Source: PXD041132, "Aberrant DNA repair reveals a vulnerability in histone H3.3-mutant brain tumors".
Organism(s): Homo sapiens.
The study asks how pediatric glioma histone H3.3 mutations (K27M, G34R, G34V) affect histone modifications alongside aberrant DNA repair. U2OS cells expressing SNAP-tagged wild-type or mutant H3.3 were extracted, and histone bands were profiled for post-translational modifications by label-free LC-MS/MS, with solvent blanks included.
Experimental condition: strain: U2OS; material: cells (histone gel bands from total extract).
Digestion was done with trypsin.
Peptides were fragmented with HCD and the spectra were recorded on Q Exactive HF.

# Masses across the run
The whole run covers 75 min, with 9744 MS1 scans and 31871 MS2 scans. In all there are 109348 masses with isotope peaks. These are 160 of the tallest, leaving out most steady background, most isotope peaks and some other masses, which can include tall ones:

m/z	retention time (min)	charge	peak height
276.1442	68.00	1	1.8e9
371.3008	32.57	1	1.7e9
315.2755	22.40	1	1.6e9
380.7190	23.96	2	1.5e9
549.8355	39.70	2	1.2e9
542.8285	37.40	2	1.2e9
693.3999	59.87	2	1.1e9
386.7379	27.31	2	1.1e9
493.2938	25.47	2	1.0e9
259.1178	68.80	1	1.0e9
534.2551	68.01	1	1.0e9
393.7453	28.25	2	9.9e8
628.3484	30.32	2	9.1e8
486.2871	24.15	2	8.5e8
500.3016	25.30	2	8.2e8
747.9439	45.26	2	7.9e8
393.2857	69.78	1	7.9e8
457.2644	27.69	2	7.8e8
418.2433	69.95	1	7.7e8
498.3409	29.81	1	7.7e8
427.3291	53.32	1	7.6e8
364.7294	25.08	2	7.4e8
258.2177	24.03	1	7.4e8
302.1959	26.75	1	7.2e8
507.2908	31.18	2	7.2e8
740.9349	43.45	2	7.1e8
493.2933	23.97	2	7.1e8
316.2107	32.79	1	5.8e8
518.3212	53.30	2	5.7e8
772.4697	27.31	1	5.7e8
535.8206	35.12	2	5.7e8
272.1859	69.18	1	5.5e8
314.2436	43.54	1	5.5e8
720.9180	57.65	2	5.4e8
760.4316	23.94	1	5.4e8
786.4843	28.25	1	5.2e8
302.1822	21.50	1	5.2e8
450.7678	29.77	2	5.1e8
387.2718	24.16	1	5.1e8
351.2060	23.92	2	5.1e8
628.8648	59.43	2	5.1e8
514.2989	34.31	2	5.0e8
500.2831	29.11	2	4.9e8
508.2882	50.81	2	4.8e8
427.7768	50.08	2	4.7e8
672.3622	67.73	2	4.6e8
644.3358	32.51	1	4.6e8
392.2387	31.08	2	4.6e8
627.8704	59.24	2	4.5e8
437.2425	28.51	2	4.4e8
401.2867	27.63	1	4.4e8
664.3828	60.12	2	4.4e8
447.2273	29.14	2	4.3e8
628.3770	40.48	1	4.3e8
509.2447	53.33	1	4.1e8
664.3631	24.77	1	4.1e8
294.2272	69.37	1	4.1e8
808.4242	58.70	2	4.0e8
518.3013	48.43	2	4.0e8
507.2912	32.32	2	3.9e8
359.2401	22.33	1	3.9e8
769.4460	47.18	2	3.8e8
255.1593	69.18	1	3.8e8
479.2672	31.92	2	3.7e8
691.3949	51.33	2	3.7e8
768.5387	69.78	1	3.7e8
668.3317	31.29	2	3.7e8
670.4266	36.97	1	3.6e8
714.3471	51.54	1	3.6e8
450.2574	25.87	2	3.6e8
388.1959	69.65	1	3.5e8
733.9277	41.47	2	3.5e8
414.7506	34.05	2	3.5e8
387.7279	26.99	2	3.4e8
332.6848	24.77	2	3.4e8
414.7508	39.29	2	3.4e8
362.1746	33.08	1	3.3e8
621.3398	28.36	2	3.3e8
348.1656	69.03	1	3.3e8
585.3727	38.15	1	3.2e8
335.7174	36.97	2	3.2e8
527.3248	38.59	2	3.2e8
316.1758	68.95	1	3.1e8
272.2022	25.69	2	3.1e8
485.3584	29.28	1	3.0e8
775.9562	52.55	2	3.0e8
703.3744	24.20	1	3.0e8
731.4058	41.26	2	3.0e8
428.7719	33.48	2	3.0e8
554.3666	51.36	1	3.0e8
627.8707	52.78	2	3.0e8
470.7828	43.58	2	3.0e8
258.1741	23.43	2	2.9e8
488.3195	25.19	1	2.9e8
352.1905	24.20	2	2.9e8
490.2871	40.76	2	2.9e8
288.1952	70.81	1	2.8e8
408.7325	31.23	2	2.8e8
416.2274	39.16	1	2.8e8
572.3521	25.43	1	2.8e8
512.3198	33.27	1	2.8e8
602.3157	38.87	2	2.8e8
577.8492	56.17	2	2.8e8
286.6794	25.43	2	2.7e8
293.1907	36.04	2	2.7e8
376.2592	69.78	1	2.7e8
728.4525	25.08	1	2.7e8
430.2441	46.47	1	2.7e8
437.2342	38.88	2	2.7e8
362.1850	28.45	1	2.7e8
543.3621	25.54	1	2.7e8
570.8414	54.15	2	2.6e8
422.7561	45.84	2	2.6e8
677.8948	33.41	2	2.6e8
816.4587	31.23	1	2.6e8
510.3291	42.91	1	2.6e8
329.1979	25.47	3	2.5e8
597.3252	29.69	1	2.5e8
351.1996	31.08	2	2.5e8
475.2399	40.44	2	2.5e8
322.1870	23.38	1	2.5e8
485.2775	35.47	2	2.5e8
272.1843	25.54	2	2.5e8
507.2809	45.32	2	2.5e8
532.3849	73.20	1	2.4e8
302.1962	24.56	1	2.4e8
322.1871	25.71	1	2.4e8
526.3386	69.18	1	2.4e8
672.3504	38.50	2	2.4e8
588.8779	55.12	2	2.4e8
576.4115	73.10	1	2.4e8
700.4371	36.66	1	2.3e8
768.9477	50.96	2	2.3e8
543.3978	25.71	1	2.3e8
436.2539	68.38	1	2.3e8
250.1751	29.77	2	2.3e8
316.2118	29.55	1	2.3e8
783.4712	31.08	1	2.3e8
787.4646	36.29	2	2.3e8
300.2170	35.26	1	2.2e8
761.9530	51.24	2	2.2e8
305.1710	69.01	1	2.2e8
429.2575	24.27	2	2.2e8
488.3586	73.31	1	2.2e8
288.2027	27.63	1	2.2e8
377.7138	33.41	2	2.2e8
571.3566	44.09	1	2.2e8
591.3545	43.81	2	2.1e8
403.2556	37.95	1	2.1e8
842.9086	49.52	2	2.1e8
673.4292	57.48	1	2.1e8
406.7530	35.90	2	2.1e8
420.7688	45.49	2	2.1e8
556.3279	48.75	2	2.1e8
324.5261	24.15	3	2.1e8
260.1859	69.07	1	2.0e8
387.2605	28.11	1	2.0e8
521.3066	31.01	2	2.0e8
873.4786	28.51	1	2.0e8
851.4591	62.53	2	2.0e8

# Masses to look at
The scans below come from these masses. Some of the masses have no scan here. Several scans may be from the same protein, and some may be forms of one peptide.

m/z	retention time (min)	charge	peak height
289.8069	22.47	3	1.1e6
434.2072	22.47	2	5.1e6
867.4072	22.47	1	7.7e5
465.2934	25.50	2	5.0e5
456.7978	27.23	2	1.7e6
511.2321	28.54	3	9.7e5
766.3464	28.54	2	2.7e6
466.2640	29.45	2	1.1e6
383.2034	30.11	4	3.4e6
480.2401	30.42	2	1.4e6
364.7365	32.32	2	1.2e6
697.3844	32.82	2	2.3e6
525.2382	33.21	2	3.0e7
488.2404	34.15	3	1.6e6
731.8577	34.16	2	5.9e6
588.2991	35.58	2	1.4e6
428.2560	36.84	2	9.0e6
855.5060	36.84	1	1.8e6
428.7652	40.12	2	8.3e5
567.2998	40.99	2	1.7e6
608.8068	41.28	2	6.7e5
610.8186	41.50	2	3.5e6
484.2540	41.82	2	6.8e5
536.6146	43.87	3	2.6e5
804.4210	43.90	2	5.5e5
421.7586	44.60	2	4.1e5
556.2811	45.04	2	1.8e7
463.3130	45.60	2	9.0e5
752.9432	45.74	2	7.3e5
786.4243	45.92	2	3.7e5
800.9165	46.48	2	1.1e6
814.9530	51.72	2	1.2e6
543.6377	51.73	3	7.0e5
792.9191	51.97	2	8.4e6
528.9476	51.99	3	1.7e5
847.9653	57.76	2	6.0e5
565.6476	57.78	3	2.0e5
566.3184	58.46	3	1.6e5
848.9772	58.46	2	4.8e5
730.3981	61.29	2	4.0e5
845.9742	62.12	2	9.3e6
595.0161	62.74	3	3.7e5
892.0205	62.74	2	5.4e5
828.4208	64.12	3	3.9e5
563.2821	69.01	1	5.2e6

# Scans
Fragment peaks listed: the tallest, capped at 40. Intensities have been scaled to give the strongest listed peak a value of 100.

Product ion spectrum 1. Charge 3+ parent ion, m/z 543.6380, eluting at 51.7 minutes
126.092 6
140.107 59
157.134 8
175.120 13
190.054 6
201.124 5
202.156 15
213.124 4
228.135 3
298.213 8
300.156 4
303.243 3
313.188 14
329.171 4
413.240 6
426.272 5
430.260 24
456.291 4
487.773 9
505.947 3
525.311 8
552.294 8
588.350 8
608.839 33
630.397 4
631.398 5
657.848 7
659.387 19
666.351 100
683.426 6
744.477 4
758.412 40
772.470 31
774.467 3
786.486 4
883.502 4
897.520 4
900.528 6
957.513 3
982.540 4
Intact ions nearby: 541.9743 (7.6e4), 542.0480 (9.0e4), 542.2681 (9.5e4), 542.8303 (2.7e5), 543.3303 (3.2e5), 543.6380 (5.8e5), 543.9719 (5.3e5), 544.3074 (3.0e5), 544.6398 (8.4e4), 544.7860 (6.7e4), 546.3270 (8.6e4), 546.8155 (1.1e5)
First choice: LK(+56.03)DLEDSTLRNIR
Probability: 90%
Alternative assignments: none close
From: Isoform 4 of Inhibitor of nuclear factor kappa-B kinase-interacting protein (IKBIP, Q70UQ0-4)
Annotated peaks: y1 (175.120), y7++ (430.260), y8++ (487.773), y9++ (552.294), y10++ (608.839), y11++ (666.351), y12++ (758.412), y12+++ (505.947), b2 (298.213), b3 (413.240), y8-NH3 (957.513), int NI (228.135), int K(+56.03)D (300.156)

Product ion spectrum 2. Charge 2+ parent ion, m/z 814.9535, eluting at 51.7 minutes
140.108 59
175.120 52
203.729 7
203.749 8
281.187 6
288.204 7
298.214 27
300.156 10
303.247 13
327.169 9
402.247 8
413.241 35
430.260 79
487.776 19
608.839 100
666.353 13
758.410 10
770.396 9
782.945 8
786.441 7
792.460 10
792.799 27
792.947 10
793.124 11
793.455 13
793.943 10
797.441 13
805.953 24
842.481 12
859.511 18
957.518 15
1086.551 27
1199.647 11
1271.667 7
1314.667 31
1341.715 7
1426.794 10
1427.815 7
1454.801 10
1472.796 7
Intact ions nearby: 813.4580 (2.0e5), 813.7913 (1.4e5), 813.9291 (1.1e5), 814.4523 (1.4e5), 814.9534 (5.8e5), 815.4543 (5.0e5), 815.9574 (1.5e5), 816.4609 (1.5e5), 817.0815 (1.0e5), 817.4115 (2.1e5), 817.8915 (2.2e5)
Same neutral mass as scan 1, in a different charge state and at about the same time. Recurring here: that scan's b2, b3, y1, y7++, y8++, y10++, y11++ and y12++.
First choice: LK(+56.03)DLEDSTLRNIR
Probability: 90%
Alternative assignments: none close
From: Isoform 4 of Inhibitor of nuclear factor kappa-B kinase-interacting protein (IKBIP, Q70UQ0-4)
Annotated peaks: y1 (175.120), y2 (288.204), y3 (402.247), y7 (859.511), y7++ (430.260), y8++ (487.776), y10++ (608.839), y11++ (666.353), y12++ (758.410), b2 (298.214), b3 (413.241), b6 (770.396), b11 (1341.715), b12 (1454.801), y7-NH3 (842.481), y8-NH3 (957.518), y9-NH3 (1086.551), y10-NH3 (1199.647), y11-NH3 (1314.667), b2-NH3 (281.187), a12 (1426.794), prec-H2O++ (805.953), int K(+56.03)D (300.156)

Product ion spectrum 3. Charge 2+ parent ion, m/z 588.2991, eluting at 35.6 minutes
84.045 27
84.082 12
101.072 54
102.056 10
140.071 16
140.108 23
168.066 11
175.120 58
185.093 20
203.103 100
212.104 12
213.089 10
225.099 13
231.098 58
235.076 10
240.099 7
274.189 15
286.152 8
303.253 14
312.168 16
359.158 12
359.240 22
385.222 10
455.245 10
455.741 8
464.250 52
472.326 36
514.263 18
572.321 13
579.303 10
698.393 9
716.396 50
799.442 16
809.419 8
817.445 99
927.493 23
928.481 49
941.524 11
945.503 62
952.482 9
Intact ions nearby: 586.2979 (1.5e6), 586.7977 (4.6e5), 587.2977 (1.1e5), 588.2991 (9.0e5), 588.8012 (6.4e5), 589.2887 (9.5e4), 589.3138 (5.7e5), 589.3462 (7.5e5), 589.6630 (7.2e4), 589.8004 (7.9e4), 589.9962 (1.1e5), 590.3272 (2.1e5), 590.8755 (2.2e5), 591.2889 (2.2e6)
First choice: TEQTEDLK(+56.03)R
Probability: 90%
Alternative assignments: none close
From: Serine/threonine-protein phosphatase CPPED1 (CPPED1, Q9BRF8)
Annotated peaks: y1 (175.120), y2 (359.240), y3 (472.326), y5 (716.396), y6 (817.445), y7 (945.503), b2 (231.098), b3 (359.158), y6-H2O (799.442), y7-H2O (927.493), y7-NH3 (928.481), y7-H2O++ (464.250), b2-H2O (213.089), a2 (203.103), Imm-E-H2O (84.045), Imm-Q (101.072), Imm-E (102.056)

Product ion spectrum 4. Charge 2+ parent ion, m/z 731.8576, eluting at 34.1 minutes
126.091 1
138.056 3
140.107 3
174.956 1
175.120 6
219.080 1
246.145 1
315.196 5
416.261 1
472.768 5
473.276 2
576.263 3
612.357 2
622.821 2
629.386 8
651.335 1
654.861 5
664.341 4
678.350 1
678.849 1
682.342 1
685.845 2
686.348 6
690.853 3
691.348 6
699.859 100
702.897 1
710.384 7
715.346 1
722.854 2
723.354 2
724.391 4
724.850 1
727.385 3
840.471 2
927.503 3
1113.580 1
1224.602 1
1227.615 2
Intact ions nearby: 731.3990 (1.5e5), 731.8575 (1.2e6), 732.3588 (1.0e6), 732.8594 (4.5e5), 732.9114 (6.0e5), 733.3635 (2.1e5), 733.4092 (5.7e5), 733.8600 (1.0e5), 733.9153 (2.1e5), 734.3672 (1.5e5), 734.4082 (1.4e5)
First choice: AM(+15.99)NGESLDGRQIR
Probability: 90%
Alternative assignments: none close
From: RNA-binding protein 3 (RBM3, P98179)
Annotated peaks: y1 (175.120), y3 (416.261), y5 (629.386), y8++ (472.768), y11++ (622.821), b2 (219.080), y5-NH3 (612.357), y6-NH3 (727.385), y7-NH3 (840.471), y8-NH3 (927.503), y11-NH3 (1227.615), b12-CH4SO (1224.602), prec-CH4SO++ (699.859), prec-H2O++ (722.854), prec-H2O++ isotope (723.354)

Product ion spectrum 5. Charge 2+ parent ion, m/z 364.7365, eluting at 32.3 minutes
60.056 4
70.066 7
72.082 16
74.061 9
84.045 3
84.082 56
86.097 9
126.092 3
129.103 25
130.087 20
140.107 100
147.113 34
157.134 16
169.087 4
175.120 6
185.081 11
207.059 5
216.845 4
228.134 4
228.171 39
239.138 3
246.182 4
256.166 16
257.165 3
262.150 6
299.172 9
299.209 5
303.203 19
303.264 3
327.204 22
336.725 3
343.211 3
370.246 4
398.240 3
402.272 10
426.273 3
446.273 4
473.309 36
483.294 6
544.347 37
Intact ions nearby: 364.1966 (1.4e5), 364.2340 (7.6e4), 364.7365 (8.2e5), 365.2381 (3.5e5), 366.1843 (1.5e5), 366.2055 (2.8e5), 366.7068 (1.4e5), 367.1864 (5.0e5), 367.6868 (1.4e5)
First choice: K(+56.03)AAVGVK
Probability: 75%
Alternative assignments: (+56.03)-KAAVGVK (15%)
Same sequence; the site is what is uncertain.
From: Large ribosomal subunit protein uL4 (RPL4, P36578)
Annotated peaks, assuming the first: y1 (147.113), y2 (246.182), y3 (303.203), y4 (402.272), y5 (473.309), y6 (544.347), b2 (256.166), b3 (327.204), b4 (426.273), b5 (483.294), y1-H2O (129.103), y1-NH3 (130.087), b2-NH3 (239.138), a1 (157.134), a2 (228.171), a3 (299.209), int AVG (228.134), int AAVG (299.172), Imm-V (72.082), Imm-K-NH3 (84.082)

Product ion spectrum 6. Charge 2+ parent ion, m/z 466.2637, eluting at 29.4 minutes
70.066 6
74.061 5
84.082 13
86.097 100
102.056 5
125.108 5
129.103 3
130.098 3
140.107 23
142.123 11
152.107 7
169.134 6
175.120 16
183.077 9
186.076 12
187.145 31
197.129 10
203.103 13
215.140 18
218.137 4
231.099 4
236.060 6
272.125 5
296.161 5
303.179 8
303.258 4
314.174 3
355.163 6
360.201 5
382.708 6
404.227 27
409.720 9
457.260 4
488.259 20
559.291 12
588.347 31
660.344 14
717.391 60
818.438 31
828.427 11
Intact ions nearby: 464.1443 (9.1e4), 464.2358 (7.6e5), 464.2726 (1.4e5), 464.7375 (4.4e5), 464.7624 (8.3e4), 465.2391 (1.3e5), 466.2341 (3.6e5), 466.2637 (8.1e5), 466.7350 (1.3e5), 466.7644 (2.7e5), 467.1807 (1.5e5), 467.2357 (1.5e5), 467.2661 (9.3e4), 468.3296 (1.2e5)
First choice: LTEK(+56.03)TQR
Probability: 90%
Alternative assignments: none close
From: E3 ubiquitin-protein ligase TRIM4 (TRIM4, Q9C037)
Annotated peaks: y1 (175.120), y2 (303.179), y3 (404.227), y4 (588.347), y5 (717.391), y6 (818.438), y6++ (409.720), b2 (215.140), b2-H2O (197.129), a2 (187.145), prec-H2O++ (457.260), int TE-CO (203.103), int TE (231.099), int EK(+56.03)-H2O (296.161), int EK(+56.03) (314.174), Imm-T (74.061), Imm-L/I (86.097), Imm-E (102.056)

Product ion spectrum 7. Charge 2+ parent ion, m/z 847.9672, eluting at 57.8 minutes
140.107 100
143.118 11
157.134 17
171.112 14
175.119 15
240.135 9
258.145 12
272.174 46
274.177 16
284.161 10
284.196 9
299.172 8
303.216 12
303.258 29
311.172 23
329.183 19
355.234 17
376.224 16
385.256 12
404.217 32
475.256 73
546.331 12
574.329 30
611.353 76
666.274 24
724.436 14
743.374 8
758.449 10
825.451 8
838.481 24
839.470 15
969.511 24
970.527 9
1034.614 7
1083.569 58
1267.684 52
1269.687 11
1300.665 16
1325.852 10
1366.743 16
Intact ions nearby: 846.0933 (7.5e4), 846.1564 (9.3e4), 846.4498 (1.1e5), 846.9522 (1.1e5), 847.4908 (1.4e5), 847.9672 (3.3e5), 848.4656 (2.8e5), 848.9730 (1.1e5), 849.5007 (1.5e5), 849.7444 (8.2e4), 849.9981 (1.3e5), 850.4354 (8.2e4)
First choice: AVSAVK(+56.03)NMNLPEIPR
Probability: 90%
Alternative assignments: none close
From: AP-3 complex subunit sigma-1 (AP3S1, Q92572)
Annotated peaks: y1 (175.119), y2 (272.174), y3 (385.256), y5 (611.353), y6 (724.436), y7 (838.481), y8 (969.511), y9 (1083.569), y10 (1267.684), y11 (1366.743), b2 (171.112), b3 (258.145), b4 (329.183), b3-H2O (240.135), b4-H2O (311.172), a2 (143.118), int VK(+56.03) (284.196), int K(+56.03)N (299.172), int AVK(+56.03) (355.234)

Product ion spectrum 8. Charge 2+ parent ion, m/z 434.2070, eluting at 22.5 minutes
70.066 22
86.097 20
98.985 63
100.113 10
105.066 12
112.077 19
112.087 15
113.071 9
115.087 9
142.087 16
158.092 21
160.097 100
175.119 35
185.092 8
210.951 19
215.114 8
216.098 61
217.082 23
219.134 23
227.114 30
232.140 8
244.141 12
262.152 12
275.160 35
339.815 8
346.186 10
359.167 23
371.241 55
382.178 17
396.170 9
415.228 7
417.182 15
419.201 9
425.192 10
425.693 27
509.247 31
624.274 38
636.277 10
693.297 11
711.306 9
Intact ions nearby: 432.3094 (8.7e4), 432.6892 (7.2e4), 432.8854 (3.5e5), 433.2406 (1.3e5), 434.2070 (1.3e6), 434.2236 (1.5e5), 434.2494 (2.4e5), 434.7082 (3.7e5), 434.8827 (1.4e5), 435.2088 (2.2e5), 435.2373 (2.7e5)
First choice: SRDYNGR
Probability: 99%
Alternative assignments: none close
From: RNA-binding protein 3 (RBM3, P98179)
Annotated peaks: y1 (175.119), y2 (232.140), y3 (346.186), y4 (509.247), y5 (624.274), b2 (244.141), b3 (359.167), b5 (636.277), b6 (693.297), y1-NH3 (158.092), y2-NH3 (215.114), y6-NH3++ (382.178), b2-NH3 (227.114), prec-NH3++ (425.693), Imm-R-NH3 (112.087)

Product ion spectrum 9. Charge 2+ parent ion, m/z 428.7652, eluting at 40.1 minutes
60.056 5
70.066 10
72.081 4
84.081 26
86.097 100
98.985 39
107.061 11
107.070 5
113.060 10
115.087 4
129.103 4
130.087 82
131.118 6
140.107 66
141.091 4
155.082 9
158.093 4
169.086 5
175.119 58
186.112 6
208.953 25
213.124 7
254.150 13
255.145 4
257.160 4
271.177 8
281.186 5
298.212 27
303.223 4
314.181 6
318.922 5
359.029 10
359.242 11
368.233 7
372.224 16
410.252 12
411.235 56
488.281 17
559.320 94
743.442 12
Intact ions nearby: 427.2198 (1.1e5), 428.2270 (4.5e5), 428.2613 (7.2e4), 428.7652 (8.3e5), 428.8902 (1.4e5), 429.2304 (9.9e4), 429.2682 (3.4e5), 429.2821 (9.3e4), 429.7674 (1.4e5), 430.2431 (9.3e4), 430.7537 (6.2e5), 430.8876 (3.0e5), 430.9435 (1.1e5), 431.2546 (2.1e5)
First choice: LK(+56.03)AELAR
Probability: 45%
Alternative assignments: LK(+56.03)AEIAR (45%)
I/L variants: identical fragment masses.
From: 28S rRNA (cytosine-C(5))-methyltransferase (NSUN5, Q96P11) (or a close relative)
Annotated peaks, assuming the first: y1 (175.119), y3 (359.242), y4 (488.281), y5 (559.320), y6 (743.442), y6++ (372.224), b2 (298.212), y1-NH3 (158.093), b2-NH3 (281.186), Imm-L/I (86.097)

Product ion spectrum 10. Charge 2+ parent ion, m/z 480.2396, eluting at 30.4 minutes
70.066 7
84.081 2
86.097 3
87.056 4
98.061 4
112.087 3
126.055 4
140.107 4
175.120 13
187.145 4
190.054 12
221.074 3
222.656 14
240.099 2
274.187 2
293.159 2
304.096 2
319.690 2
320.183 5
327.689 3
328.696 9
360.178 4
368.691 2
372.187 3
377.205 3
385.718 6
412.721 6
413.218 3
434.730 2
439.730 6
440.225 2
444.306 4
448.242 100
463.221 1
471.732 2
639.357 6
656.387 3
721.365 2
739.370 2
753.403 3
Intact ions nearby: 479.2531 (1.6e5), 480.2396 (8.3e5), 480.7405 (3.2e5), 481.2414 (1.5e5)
First choice: (+42.01)-M(+15.99)NPDLRR
Probability: 98%
Alternative assignments: none close
From: Peroxisomal acyl-coenzyme A oxidase 1 (ACOX1, Q15067)
Annotated peaks: y1 (175.120), y3 (444.306), y5 (656.387), y5++ (328.696), y6++ (385.718), b1 (190.054), b2 (304.096), y5-NH3 (639.357), y5-H2O++ (319.690), y5-NH3++ (320.183), y6-NH3 (753.403), y6-NH3++ (377.205), b2-CH4SO (240.099), b6-CH4SO (721.365), prec-CH4SO++ (448.242), prec-NH3++ (471.732), Imm-P (70.066), Imm-L/I (86.097), Imm-N (87.056), Imm-R-NH3 (112.087)

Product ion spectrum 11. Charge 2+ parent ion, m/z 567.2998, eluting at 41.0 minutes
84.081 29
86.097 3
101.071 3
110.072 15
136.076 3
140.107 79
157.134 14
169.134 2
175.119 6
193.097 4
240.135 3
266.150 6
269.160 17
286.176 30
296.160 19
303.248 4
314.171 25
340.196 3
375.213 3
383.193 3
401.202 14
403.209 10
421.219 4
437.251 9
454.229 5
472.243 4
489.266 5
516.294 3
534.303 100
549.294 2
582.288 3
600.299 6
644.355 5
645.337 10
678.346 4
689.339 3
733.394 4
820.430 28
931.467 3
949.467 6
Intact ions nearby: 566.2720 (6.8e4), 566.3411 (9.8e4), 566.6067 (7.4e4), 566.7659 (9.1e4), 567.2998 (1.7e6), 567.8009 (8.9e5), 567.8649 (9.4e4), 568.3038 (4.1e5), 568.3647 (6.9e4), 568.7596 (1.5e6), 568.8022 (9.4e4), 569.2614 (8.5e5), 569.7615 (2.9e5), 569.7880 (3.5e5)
First choice: K(+56.03)ESAQPPAHL
Probability: 70%
Alternative assignments: (+56.03)-KESAQPPAHL (15%)
Same sequence; the site is what is uncertain.
From: Copper chaperone for superoxide dismutase (CCS, O14618)
Annotated peaks, assuming the first: y2 (269.160), y3 (340.196), y4 (437.251), y5 (534.303), y7 (733.394), y8 (820.430), y9 (949.467), b2 (314.171), b3 (401.202), b4 (472.243), b5 (600.299), y6-NH3 (645.337), y9-H2O (931.467), b2-H2O (296.160), b3-H2O (383.193), b4-H2O (454.229), b5-H2O (582.288), a1 (157.134), a2 (286.176), int PPA (266.150), int PPAH (403.209), Imm-L/I (86.097), Imm-Q (101.071), Imm-H (110.072)

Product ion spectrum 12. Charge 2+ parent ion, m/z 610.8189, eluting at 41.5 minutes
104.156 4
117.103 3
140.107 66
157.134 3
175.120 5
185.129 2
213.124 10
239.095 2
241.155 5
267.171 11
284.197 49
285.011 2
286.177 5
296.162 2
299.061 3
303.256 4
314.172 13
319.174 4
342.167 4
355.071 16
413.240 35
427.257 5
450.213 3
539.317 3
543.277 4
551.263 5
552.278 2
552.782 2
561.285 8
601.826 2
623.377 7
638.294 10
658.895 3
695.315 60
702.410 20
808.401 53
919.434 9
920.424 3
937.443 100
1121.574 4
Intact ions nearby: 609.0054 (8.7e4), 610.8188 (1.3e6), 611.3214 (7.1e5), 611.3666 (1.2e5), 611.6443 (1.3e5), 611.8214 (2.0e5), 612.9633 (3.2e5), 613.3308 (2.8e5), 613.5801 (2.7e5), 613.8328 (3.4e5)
First choice: VK(+56.03)EIGSTMSGR
Probability: 90%
Alternative assignments: none close
From: Isoform 2 of Histone deacetylase complex subunit SAP18 (SAP18, O00422-2) (or a close relative)
Annotated peaks: y1 (175.120), y3 (319.174), y4 (450.213), y5 (551.263), y6 (638.294), y7 (695.315), y8 (808.401), y9 (937.443), y10 (1121.574), y10++ (561.285), b2 (284.197), b3 (413.240), y9-H2O (919.434), y9-NH3 (920.424), y10-H2O++ (552.278), b2-NH3 (267.171), int K(+56.03)E-CO (286.177), int K(+56.03)E-H2O (296.162), int K(+56.03)E (314.172), int K(+56.03)EI (427.257), y10-H2O++ isotope (552.782)

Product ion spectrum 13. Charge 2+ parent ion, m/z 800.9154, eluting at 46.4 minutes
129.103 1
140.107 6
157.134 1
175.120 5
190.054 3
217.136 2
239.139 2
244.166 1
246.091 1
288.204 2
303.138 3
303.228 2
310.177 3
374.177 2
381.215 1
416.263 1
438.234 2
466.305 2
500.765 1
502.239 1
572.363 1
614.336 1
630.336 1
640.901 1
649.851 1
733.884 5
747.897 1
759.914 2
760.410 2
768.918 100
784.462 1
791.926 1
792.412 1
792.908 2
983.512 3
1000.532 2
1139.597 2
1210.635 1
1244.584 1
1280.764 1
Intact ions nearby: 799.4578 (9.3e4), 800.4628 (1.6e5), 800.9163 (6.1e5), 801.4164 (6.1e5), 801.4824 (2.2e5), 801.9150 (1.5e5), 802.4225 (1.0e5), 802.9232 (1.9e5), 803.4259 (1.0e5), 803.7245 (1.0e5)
First choice: (+42.01)-M(+15.99)LAAGVGGQGERLAGR
Probability: 99%
Alternative assignments: none close
From: Isoform 2 of Histone deacetylase complex subunit SAP18 (SAP18, O00422-2)
Annotated peaks: y1 (175.120), y4 (416.263), y5 (572.363), y10 (1000.532), y10++ (500.765), y13++ (614.336), y14++ (649.851), b1 (190.054), b2 (303.138), b3 (374.177), b5 (502.239), y10-NH3 (983.512), y12-NH3 (1139.597), y13-NH3 (1210.635), b2-CH4SO (239.139), b3-CH4SO (310.177), b4-CH4SO (381.215), b5-CH4SO (438.234), prec-CH4SO++ (768.918), prec-NH3++ (792.412), prec-NH3++ isotope (792.908)

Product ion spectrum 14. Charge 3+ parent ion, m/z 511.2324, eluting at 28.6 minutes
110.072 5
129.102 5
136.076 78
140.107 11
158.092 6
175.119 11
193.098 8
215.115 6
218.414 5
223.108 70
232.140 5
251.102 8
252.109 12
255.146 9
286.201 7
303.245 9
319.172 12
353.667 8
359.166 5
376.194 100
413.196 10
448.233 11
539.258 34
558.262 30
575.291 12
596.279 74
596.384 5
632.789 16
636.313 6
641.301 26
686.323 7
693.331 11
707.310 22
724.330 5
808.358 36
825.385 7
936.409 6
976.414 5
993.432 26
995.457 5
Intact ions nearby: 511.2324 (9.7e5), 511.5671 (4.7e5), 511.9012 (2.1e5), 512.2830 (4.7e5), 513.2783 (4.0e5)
First choice: SYSR(+28.03)GGGDQGYGSGR
Probability: 85%
Alternative assignments: none close
From: RNA-binding protein 3 (RBM3, P98179)
Annotated peaks: y1 (175.119), y2 (232.140), y3 (319.172), y4 (376.194), y5 (539.258), y6 (596.279), y7 (724.330), y13++ (641.301), b2 (251.102), b6 (636.313), b7 (693.331), b8 (808.358), b9 (936.409), b10 (993.432), y1-NH3 (158.092), y2-NH3 (215.115), y4-NH3 (359.166), y7-NH3 (707.310), y7-H2O++ (353.667), y13-NH3++ (632.789), b10-NH3 (976.414), a2 (223.108), Imm-Y (136.076)

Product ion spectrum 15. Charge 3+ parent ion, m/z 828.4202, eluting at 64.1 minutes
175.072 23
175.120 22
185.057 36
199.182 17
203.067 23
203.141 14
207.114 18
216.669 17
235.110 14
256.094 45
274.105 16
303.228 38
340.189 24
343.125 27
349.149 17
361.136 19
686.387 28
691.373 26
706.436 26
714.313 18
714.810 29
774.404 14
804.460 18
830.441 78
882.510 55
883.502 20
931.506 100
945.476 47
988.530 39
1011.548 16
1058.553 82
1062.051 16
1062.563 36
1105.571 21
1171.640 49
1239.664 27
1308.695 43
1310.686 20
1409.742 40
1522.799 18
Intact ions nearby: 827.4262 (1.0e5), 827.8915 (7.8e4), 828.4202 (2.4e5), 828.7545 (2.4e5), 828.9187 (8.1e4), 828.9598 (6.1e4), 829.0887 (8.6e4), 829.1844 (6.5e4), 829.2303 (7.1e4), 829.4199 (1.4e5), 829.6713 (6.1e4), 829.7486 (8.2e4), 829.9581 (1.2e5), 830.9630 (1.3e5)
First choice: DSASFNPELLTHILDGSPEK(+56.03)TR
Probability: 85%
Alternative assignments: none close
From: Peroxisomal acyl-coenzyme A oxidase 1 (ACOX1, Q15067)
Annotated peaks: y1 (175.120), y5 (686.387), y7 (830.441), y8 (945.476), y9 (1058.553), y10 (1171.640), y11 (1308.695), y12 (1409.742), y16++ (931.506), y17++ (988.530), y19++ (1105.571), b2 (203.067), b3 (274.105), b4 (361.136), b2-H2O (185.057), b3-H2O (256.094), b4-H2O (343.125), a2 (175.072), int SF-CO (207.114), int SF (235.110), int PEL (340.189), int SFN (349.149)

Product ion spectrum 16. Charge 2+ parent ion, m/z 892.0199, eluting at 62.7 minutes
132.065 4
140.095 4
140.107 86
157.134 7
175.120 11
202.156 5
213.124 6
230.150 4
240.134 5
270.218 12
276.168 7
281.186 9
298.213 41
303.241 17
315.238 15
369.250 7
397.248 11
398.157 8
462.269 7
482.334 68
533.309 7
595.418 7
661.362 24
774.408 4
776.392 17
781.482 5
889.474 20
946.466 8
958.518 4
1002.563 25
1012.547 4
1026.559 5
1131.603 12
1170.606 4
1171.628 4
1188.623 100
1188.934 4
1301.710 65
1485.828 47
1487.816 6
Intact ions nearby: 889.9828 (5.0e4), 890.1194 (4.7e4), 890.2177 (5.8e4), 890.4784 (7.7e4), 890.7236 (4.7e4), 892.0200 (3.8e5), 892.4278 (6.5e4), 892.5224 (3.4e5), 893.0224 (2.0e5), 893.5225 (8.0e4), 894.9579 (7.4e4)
First choice: LK(+56.03)K(+56.03)IGELLDQASVTR
Probability: 90%
Alternative assignments: none close
From: ADP-ribosylhydrolase ARH3 (ADPRS, Q9NX46)
Annotated peaks: y1 (175.120), y2 (276.168), y4 (462.269), y5 (533.309), y6 (661.362), y7 (776.392), y8 (889.474), y9 (1002.563), y10 (1131.603), y11 (1188.623), y12 (1301.710), y13 (1485.828), b2 (298.213), b3 (482.334), b4 (595.418), b6 (781.482), y11-H2O (1170.606), b2-NH3 (281.186), a2 (270.218), int K(+56.03)K(+56.03) (369.250)

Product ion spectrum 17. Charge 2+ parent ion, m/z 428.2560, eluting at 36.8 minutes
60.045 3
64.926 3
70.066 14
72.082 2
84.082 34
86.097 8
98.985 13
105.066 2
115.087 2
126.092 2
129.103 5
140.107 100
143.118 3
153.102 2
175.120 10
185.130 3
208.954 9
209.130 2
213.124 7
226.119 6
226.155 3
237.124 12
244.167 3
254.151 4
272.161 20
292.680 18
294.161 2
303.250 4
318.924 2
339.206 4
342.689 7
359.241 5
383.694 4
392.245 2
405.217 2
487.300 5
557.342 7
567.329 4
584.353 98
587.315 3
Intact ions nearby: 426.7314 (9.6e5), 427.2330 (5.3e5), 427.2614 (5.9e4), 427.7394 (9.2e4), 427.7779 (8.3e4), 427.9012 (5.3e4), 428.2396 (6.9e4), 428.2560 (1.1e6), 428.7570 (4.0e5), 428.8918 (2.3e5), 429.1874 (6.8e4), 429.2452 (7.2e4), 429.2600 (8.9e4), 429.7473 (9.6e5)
First choice: SK(+56.03)PQLAR
Probability: 90%
Alternative assignments: none close
From: Methyl-CpG-binding domain protein 2 (MBD2, Q9UBB5) (or a close relative)
Annotated peaks: y1 (175.120), y3 (359.241), y4 (487.300), y5 (584.353), y5++ (292.680), b2 (272.161), y5-NH3 (567.329), b2-H2O (254.151), a1 (60.045), a2 (244.167), int LA (185.130), int PQ (226.119), int PQL (339.206), Imm-P (70.066), Imm-L/I (86.097)

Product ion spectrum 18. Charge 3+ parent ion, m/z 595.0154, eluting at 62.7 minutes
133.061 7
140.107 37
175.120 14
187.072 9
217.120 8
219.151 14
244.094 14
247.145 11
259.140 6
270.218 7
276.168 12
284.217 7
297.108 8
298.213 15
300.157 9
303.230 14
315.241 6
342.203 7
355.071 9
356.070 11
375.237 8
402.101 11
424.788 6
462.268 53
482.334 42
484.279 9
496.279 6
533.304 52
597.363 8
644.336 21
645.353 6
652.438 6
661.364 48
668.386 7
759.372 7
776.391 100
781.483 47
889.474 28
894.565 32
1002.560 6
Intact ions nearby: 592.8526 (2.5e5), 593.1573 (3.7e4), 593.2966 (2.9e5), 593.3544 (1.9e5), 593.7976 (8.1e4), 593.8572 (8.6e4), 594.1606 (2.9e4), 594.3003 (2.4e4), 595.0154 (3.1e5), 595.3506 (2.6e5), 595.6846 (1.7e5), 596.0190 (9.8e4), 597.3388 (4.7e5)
The same neutral mass as scan 16, in a different charge state and at about the same time. Recurring here: scan 16's y1, y2, y4, y5, y6, y7, y8 and y9.
First choice: LK(+56.03)K(+56.03)IGELLDQASVTR
Probability: 90%
Alternative assignments: none close
From: ADP-ribosylhydrolase ARH3 (ADPRS, Q9NX46)
Annotated peaks: y1 (175.120), y2 (276.168), y3 (375.237), y4 (462.268), y5 (533.304), y6 (661.364), y7 (776.391), y8 (889.474), y9 (1002.560), b2 (298.213), b3 (482.334), b5 (652.438), b6 (781.483), b7 (894.565), y2-NH3 (259.140), y6-NH3 (644.336), a2 (270.218), int GE (187.072), int DQ (244.094), int IGE (300.157), int LLD (342.203), int K(+56.03)IGE (484.279)

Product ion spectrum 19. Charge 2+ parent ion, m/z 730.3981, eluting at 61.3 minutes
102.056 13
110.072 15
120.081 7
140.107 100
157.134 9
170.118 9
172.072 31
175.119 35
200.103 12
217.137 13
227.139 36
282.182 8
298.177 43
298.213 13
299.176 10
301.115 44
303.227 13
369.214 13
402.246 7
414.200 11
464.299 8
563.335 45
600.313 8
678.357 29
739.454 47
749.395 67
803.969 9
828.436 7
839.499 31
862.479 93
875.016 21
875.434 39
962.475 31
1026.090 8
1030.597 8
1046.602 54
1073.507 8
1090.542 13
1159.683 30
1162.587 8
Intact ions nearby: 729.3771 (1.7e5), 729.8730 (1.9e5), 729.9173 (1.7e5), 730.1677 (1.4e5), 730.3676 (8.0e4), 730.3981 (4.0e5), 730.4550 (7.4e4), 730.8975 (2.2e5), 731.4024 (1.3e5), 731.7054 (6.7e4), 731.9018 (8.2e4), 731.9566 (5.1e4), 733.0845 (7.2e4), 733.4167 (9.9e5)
First choice: NGELK(+56.03)LADFGLAR
Probability: 90%
Alternative assignments: none close
From: Cyclin-dependent kinase 5 (CDK5, Q00535)
Annotated peaks: y1 (175.119), y5 (563.335), y6 (678.357), y7 (749.395), y8 (862.479), y9 (1046.602), y10 (1159.683), b2 (172.072), b3 (301.115), b4 (414.200), int LK(+56.03) (298.213), Imm-E (102.056), Imm-F (120.081)

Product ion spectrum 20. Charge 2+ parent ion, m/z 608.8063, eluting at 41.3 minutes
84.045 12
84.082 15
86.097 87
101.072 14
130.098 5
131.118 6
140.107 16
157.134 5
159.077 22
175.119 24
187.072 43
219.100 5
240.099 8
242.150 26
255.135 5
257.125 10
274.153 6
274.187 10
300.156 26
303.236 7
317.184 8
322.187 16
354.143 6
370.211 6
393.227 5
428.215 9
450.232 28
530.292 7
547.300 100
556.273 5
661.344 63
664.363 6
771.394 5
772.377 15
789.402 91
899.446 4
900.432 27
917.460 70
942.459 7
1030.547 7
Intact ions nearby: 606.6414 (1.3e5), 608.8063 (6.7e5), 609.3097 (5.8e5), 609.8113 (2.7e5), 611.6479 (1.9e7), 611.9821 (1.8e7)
First choice: DALQQNPGAFR
Probability: 99%
Alternative assignments: none close
From: 28S rRNA (cytosine-C(5))-methyltransferase (NSUN5, Q96P11) (or a close relative)
Annotated peaks: y1 (175.119), y2 (322.187), y3 (393.227), y5 (547.300), y5++ (274.153), y6 (661.344), y7 (789.402), y8 (917.460), y9 (1030.547), b2 (187.072), b3 (300.156), b4 (428.215), b5 (556.273), y7-NH3 (772.377), y8-NH3 (900.432), a2 (159.077), int LQ (242.150), int QQ (257.125), int LQQ (370.211), Imm-Q-NH3 (84.045), Imm-L/I (86.097), Imm-Q (101.072)

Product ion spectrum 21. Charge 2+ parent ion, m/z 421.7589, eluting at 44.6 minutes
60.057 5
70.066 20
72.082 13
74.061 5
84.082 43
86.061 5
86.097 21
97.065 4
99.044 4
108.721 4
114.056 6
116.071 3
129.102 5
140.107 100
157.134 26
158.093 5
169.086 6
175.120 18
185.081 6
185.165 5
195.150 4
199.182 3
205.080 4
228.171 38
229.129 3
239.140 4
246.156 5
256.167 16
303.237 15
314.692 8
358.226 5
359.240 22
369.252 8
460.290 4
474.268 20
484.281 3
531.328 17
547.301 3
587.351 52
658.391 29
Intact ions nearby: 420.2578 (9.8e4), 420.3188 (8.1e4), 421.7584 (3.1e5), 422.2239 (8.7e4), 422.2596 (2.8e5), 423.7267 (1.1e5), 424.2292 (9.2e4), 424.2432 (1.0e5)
First choice: K(+56.03)ALDLAR
Probability: 45%
Alternative assignments: K(+56.03)ALDIAR (45%)
I/L variants: identical fragment masses.
From: Glutaryl-CoA dehydrogenase, mitochondrial (GCDH, Q92947) (or a close relative)
Annotated peaks, assuming the first: y1 (175.120), y2 (246.156), y3 (359.240), y4 (474.268), y5 (587.351), y6 (658.391), b2 (256.167), b3 (369.252), b4 (484.281), y1-NH3 (158.093), y2-NH3 (229.129), b2-NH3 (239.140), a1 (157.134), a2 (228.171), Imm-L/I (86.097)

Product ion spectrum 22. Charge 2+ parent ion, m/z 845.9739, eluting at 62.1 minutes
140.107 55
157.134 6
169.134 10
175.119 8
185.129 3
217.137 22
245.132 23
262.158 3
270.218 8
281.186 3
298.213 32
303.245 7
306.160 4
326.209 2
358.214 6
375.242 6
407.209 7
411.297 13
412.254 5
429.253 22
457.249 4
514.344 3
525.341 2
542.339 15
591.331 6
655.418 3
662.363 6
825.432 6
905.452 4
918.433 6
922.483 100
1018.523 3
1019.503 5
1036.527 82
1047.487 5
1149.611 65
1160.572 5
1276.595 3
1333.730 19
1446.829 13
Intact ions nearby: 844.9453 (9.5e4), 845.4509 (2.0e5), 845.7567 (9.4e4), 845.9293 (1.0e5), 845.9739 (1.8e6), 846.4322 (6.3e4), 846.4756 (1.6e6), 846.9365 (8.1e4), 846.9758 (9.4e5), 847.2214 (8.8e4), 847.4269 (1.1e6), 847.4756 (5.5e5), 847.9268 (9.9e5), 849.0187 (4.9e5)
First choice: IMLK(+56.03)LNPYAK(+56.03)TMR
Probability: 90%
Alternative assignments: none close
From: Large ribosomal subunit protein uL4 (RPL4, P36578)
Annotated peaks: y1 (175.119), y2 (306.160), y3 (407.209), y4 (591.331), y5 (662.363), y6 (825.432), y7 (922.483), y8 (1036.527), y9 (1149.611), y10 (1333.730), y11 (1446.829), b2 (245.132), b3 (358.214), b4 (542.339), b5 (655.418), y7-NH3 (905.452), y8-H2O (1018.523), y8-NH3 (1019.503), a2 (217.137), a4 (514.344), int LK(+56.03)-CO (270.218), int LK(+56.03) (298.213), int LK(+56.03)L (411.297), int K(+56.03)LN (412.254), int MLK(+56.03) (429.253), int LK(+56.03)LN (525.341)

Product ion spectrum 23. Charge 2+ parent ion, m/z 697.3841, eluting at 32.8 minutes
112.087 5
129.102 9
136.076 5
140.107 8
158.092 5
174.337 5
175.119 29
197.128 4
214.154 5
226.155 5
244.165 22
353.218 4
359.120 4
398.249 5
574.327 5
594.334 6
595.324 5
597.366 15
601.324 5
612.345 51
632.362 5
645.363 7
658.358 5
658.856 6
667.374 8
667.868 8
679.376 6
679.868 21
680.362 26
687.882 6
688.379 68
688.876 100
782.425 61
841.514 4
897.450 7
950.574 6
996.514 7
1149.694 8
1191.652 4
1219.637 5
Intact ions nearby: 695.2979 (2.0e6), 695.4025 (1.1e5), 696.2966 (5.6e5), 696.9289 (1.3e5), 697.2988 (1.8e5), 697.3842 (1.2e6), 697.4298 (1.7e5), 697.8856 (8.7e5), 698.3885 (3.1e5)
First choice: QIRVDHAGK(+56.03)SAR
Probability: 85%
Alternative assignments: none close
From: RNA-binding protein 3 (RBM3, P98179)
Annotated peaks: y1 (175.119), y5 (574.327), y6 (645.363), y7 (782.425), y8 (897.450), y9 (996.514), b3 (398.249), b5 (612.345), b11 (1219.637), y1-NH3 (158.092), b5-H2O (594.334), b5-NH3 (595.324), b11-H2O++ (601.324), a2 (214.154), a11 (1191.652), prec-H2O++ (688.379), prec-NH3++ (688.876), Imm-R-NH3 (112.087)

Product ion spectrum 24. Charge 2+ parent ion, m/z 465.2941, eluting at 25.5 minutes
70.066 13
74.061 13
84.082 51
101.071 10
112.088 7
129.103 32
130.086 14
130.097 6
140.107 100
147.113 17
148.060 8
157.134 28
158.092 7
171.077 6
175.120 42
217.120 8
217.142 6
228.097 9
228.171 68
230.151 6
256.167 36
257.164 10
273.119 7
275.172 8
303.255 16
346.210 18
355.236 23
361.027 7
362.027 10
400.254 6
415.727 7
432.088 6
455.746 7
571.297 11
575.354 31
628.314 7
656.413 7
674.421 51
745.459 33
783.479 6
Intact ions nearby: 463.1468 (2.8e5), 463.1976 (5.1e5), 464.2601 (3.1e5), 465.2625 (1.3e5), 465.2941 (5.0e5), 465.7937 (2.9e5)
First choice: K(+56.03)AVTKAQK
Probability: 90%
Alternative assignments: none close
From: Histone H2B type 1-D (H2BC5, P58876) (or a close relative)
Annotated peaks: y1 (147.113), y2 (275.172), y3 (346.210), y5 (575.354), y6 (674.421), y7 (745.459), b2 (256.167), b3 (355.236), b7 (783.479), y1-H2O (129.103), y1-NH3 (130.086), y2-H2O (257.164), y6-H2O (656.413), a1 (157.134), a2 (228.171), int TK (230.151), int AVTK (400.254), Imm-T (74.061), Imm-K-NH3 (84.082), Imm-Q (101.071)

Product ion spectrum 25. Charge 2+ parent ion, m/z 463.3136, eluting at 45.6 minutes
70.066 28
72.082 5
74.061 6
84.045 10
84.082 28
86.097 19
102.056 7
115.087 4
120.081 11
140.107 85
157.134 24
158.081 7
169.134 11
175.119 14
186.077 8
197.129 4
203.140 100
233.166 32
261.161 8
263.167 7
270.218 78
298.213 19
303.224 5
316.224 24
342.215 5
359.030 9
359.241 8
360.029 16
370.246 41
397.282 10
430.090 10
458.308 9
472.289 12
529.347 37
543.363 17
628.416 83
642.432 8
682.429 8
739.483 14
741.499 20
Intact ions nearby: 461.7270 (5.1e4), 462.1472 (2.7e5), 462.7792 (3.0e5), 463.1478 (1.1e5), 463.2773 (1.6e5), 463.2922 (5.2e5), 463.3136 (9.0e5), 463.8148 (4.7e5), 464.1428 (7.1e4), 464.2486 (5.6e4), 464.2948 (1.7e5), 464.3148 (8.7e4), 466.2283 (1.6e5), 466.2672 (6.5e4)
First choice: K(+56.03)LVAVK(+56.03)R
Probability: 90%
Alternative assignments: none close
From: Mixed lineage kinase domain-like protein (MLKL, Q8NB16)
Annotated peaks: y1 (175.119), y2 (359.241), y3 (458.308), y4 (529.347), y5 (628.416), y6 (741.499), b2 (298.213), b3 (397.282), y2-NH3 (342.215), a1 (157.134), a2 (270.218), Imm-V (72.082), Imm-L/I (86.097)

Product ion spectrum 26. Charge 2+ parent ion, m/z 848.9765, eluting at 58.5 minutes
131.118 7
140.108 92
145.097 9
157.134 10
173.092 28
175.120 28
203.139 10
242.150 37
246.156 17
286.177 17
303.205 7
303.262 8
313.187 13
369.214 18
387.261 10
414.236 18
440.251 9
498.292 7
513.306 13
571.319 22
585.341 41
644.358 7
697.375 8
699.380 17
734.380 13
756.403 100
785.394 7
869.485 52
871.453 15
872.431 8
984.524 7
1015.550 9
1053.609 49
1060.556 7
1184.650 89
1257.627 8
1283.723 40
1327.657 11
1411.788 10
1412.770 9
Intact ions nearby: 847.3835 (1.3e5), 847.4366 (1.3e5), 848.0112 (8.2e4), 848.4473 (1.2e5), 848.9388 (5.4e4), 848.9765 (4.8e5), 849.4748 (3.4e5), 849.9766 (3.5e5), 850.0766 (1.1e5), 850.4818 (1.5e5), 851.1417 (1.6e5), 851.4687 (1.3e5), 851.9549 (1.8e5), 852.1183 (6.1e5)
First choice: TALQVMK(+56.03)LGNPEIAR
Probability: 90%
Alternative assignments: none close
From: Cyclin-dependent kinase 4 inhibitor C (CDKN2C, P42773)
Annotated peaks: y1 (175.120), y2 (246.156), y5 (585.341), y6 (699.380), y7 (756.403), y8 (869.485), y9 (1053.609), y10 (1184.650), y11 (1283.723), y12 (1411.788), b2 (173.092), b3 (286.177), b4 (414.236), b5 (513.306), a2 (145.097), int LQ (242.150), int ALQ (313.187)

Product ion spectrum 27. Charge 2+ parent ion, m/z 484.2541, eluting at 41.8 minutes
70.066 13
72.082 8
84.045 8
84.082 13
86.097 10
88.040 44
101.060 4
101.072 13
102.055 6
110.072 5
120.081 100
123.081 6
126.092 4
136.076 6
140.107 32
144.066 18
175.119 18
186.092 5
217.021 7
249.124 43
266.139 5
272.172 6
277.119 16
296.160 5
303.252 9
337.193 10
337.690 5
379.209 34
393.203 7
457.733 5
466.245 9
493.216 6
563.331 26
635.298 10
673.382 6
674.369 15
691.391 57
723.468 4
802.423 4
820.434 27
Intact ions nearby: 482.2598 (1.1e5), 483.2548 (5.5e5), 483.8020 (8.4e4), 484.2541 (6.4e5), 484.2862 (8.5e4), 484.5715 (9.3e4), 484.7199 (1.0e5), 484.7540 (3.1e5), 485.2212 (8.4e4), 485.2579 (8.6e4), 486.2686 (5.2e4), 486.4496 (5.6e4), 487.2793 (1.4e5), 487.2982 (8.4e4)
First choice: FEQK(+56.03)GFR
Probability: 90%
Alternative assignments: none close
From: Nucleoside diphosphate kinase B (NME2, P22392) (or a close relative)
Annotated peaks: y1 (175.119), y3 (379.209), y4 (563.331), y5 (691.391), y6 (820.434), b2 (277.119), y5-NH3 (674.369), y6-H2O (802.423), a2 (249.124), Imm-E-H2O (84.045), Imm-Q (101.072), Imm-E (102.055), Imm-F (120.081)

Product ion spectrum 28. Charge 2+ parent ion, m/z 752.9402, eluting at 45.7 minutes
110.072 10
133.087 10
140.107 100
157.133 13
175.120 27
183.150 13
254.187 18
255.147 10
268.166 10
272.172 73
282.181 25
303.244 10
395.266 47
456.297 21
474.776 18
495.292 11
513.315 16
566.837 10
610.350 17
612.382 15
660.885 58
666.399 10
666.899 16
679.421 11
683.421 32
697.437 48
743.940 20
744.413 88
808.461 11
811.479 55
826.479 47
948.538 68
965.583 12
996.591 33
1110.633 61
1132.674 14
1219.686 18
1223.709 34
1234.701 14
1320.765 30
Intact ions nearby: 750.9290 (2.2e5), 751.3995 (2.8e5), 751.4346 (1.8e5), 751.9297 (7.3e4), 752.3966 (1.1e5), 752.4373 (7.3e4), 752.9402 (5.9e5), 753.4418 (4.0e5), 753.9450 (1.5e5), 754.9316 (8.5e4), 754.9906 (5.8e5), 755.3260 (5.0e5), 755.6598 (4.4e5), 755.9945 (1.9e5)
First choice: ATLSK(+56.03)HQAVQLPR
Probability: 90%
Alternative assignments: none close
From: Polypyrimidine tract-binding protein 3 (PTBP3, O95758)
Annotated peaks: y1 (175.120), y2 (272.172), y4 (513.315), y5 (612.382), y6 (683.421), y7 (811.479), y8 (948.538), y8++ (474.776), y9 (1132.674), y9++ (566.837), y10 (1219.686), y10++ (610.350), y11++ (666.899), y2-NH3 (255.147), y6-NH3 (666.399), b3-H2O (268.166), prec-NH3++ (744.413), Imm-H (110.072)

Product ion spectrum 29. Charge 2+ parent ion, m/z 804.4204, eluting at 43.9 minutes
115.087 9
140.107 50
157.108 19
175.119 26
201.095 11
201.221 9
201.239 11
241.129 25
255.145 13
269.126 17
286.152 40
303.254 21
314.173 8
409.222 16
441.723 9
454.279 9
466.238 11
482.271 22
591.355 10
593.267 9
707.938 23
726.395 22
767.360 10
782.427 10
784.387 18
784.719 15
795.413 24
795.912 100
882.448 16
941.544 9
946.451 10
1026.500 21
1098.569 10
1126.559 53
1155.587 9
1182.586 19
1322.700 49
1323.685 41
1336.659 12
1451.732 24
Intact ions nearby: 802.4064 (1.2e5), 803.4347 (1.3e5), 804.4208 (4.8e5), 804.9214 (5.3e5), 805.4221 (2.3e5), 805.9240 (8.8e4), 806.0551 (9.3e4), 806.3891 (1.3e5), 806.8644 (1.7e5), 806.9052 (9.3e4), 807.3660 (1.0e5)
First choice: REPVPFPSGSAGPGPR
Probability: 90%
Alternative assignments: none close
From: Methyl-CpG-binding domain protein 2 (MBD2, Q9UBB5)
Annotated peaks: y1 (175.119), y10 (882.448), y10++ (441.723), y12 (1126.559), y14 (1322.700), y15 (1451.732), b2 (286.152), b4 (482.271), b6 (726.395), b12 (1182.586), b14 (1336.659), y1-H2O (157.108), y2-NH3 (255.145), y4-NH3 (409.222), y5-NH3 (466.238), b2-NH3 (269.126), a4 (454.279), prec-H2O++ (795.413), prec-NH3++ (795.912)

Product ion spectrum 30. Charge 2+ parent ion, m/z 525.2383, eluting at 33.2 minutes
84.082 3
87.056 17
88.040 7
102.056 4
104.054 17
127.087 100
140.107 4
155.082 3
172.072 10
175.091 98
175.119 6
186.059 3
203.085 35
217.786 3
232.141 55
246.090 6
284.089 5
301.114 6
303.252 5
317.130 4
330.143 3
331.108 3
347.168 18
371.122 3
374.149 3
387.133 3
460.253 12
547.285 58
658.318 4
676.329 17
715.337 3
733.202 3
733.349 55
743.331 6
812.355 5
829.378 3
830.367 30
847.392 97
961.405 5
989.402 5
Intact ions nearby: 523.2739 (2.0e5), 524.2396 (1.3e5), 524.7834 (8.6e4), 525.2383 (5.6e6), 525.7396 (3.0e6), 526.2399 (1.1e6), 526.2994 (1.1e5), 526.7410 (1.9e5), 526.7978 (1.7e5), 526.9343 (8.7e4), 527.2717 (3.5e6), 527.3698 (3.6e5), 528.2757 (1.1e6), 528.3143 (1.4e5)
First choice: AMNGESLDGR
Probability: 99%
Alternative assignments: none close
From: RNA-binding protein 3 (RBM3, P98179)
Annotated peaks: y1 (175.119), y2 (232.141), y3 (347.168), y4 (460.253), y5 (547.285), y6 (676.329), y7 (733.349), y8 (847.392), b2 (203.085), b3 (317.130), b4 (374.149), y3-NH3 (330.143), y6-H2O (658.318), y7-H2O (715.337), y8-H2O (829.378), y8-NH3 (830.367), y9-NH3 (961.405), a2 (175.091), int NG (172.072), int MN (246.090), int NGE (301.114), Imm-N (87.056), Imm-D (88.040), Imm-E (102.056), Imm-M (104.054)

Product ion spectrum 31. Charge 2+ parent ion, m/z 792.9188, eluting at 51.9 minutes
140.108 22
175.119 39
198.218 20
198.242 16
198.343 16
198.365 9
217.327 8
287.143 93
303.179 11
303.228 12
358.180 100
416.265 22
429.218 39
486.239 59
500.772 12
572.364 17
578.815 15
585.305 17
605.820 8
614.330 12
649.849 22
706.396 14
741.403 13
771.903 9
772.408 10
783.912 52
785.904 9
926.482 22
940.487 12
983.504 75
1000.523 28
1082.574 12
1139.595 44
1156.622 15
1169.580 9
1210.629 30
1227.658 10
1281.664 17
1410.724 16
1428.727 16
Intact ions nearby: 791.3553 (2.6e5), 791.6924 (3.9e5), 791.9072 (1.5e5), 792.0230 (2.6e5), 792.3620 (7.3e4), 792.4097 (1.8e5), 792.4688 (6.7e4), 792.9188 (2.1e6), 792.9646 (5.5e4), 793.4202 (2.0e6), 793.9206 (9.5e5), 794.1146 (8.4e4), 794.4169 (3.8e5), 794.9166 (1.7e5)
Compared with scan 13, the neutral mass is about 15.99 Da lighter. Recurring here: that scan's y1, y4, y5, y10, y10++, y13++ and y14++. Moved by the same mass: scan 13's b2 to 287.143, b3 to 358.180, b5 to 486.239.
First choice: (+42.01)-MLAAGVGGQGERLAGR
Probability: 99%
Alternative assignments: none close
From: Isoform 2 of Histone deacetylase complex subunit SAP18 (SAP18, O00422-2)
Annotated peaks: y1 (175.119), y3 (303.179), y4 (416.265), y5 (572.364), y10 (1000.523), y10++ (500.772), y12 (1156.622), y12++ (578.815), y13 (1227.658), y13++ (614.330), y14++ (649.849), y15++ (706.396), b2 (287.143), b3 (358.180), b4 (429.218), b5 (486.239), b6 (585.305), b12 (1169.580), b15 (1410.724), y7-NH3 (741.403), y9-NH3 (926.482), y10-NH3 (983.504), y11-NH3 (1082.574), y12-NH3 (1139.595), y13-NH3 (1210.629), y13-NH3++ (605.820), y14-NH3 (1281.664), prec-H2O++ (783.912)

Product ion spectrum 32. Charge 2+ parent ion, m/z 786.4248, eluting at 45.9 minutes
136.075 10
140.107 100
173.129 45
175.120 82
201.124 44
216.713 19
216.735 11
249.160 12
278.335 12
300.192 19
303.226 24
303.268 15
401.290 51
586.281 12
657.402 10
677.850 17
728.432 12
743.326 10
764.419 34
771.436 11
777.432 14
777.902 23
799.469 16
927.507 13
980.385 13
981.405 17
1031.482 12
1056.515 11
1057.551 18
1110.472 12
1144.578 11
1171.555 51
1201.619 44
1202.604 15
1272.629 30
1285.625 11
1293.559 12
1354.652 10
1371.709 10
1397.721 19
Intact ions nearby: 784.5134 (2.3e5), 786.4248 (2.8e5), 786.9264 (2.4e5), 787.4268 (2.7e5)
First choice: TVK(+56.03)RQEEEDLLR
Probability: 80%
Alternative assignments: none close
From: Isoform 4 of Inhibitor of nuclear factor kappa-B kinase-interacting protein (IKBIP, Q70UQ0-4), if the peptide is right
Annotated peaks: y1 (175.120), y3 (401.290), y8 (1031.482), y10 (1371.709), b2 (201.124), b7 (927.507), b8 (1056.515), b9 (1171.555), b9++ (586.281), b11 (1397.721), y10-NH3++ (677.850), a2 (173.129), prec-H2O++ (777.432), prec-NH3++ (777.902)

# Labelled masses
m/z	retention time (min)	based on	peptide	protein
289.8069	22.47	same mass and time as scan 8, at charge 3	SRDYNGR	RBM3
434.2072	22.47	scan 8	SRDYNGR	RBM3
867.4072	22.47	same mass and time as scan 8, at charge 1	SRDYNGR	RBM3
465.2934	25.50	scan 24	K(+56.03)AVTKAQK	H2BC5 (or a close relative)
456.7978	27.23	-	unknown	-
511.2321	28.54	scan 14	SYSR(+28.03)GGGDQGYGSGR	RBM3
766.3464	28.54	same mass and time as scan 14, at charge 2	SYSR(+28.03)GGGDQGYGSGR	RBM3
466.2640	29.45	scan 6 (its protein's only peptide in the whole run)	LTEK(+56.03)TQR	TRIM4 (rests on one peptide)
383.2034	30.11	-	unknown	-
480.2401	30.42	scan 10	(+42.01)-M(+15.99)NPDLRR	ACOX1
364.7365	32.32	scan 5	K(+56.03)AAVGVK (site uncertain)	RPL4
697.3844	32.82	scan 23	QIRVDHAGK(+56.03)SAR	RBM3
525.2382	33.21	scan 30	AMNGESLDGR	RBM3
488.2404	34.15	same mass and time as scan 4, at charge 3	AM(+15.99)NGESLDGRQIR	RBM3
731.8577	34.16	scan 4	AM(+15.99)NGESLDGRQIR	RBM3
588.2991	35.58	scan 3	TEQTEDLK(+56.03)R	CPPED1
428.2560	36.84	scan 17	SK(+56.03)PQLAR	MBD2 (or a close relative)
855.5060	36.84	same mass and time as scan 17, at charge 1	SK(+56.03)PQLAR	MBD2 (or a close relative)
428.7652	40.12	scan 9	LK(+56.03)AELAR (I or L uncertain)	NSUN5 (or a close relative)
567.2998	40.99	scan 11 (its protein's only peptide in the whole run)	K(+56.03)ESAQPPAHL (site uncertain)	CCS (rests on one peptide)
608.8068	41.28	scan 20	DALQQNPGAFR	NSUN5 (or a close relative)
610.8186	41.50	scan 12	VK(+56.03)EIGSTMSGR	SAP18 (or a close relative)
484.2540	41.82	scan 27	FEQK(+56.03)GFR	NME2 (or a close relative)
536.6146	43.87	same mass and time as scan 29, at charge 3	REPVPFPSGSAGPGPR	MBD2
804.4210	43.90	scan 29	REPVPFPSGSAGPGPR	MBD2
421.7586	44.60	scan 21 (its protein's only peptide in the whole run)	K(+56.03)ALDLAR (I or L uncertain)	GCDH (or a close relative) (rests on one peptide)
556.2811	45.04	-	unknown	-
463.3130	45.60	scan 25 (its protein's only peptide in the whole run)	K(+56.03)LVAVK(+56.03)R	MLKL (rests on one peptide)
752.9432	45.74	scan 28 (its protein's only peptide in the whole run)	ATLSK(+56.03)HQAVQLPR	PTBP3 (rests on one peptide)
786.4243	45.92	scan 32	TVK(+56.03)RQEEEDLLR (uncertain)	IKBIP, if the peptide is right
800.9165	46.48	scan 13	(+42.01)-M(+15.99)LAAGVGGQGERLAGR	SAP18
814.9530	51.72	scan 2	LK(+56.03)DLEDSTLRNIR	IKBIP
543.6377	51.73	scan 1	LK(+56.03)DLEDSTLRNIR	IKBIP
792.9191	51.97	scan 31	(+42.01)-MLAAGVGGQGERLAGR	SAP18
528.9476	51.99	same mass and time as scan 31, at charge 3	(+42.01)-MLAAGVGGQGERLAGR	SAP18
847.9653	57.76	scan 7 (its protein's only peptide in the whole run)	AVSAVK(+56.03)NMNLPEIPR	AP3S1 (rests on one peptide)
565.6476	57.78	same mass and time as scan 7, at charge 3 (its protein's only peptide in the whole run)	AVSAVK(+56.03)NMNLPEIPR	AP3S1 (rests on one peptide)
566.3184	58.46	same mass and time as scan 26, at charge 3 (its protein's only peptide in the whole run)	TALQVMK(+56.03)LGNPEIAR	CDKN2C (rests on one peptide)
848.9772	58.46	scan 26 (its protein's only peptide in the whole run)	TALQVMK(+56.03)LGNPEIAR	CDKN2C (rests on one peptide)
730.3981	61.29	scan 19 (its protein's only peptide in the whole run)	NGELK(+56.03)LADFGLAR	CDK5 (rests on one peptide)
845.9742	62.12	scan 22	IMLK(+56.03)LNPYAK(+56.03)TMR	RPL4
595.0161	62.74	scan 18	LK(+56.03)K(+56.03)IGELLDQASVTR	ADPRS
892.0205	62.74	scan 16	LK(+56.03)K(+56.03)IGELLDQASVTR	ADPRS
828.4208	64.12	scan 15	DSASFNPELLTHILDGSPEK(+56.03)TR	ACOX1
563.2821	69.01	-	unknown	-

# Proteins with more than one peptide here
- Scans 4, 8, 14, 23 and 30: 5 peptides of RNA-binding protein 3 (RBM3, P98179). These scans cover residues 66-87, 102-116 and 132-138 of its 157 residues.
- Scans 5 and 22: 2 peptides of Large ribosomal subunit protein uL4 (RPL4, P36578). These scans cover residues 324-336 and 384-390 of its 427 residues.
- Scans 9 and 20: 2 peptides of 28S rRNA (cytosine-C(5))-methyltransferase (NSUN5, Q96P11). These scans cover residues 102-108 and 372-382 of its 429 residues. Each could also come from a close relative.
- Scans 10 and 15: 2 peptides of Peroxisomal acyl-coenzyme A oxidase 1 (ACOX1, Q15067). These scans cover residues 1-7 and 10-31 of its 660 residues.
- Scans 12, 13 and 31: 2 peptides of Isoform 2 of Histone deacetylase complex subunit SAP18 (SAP18, O00422-2). These scans cover residues 1-16 and 122-132 of its 172 residues. 1 of the peptides could also come from a close relative.
- Scans 17 and 29: 2 peptides of Methyl-CpG-binding domain protein 2 (MBD2, Q9UBB5). These scans cover residues 124-139 and 189-195 of its 411 residues. 1 of the peptides could also come from a close relative.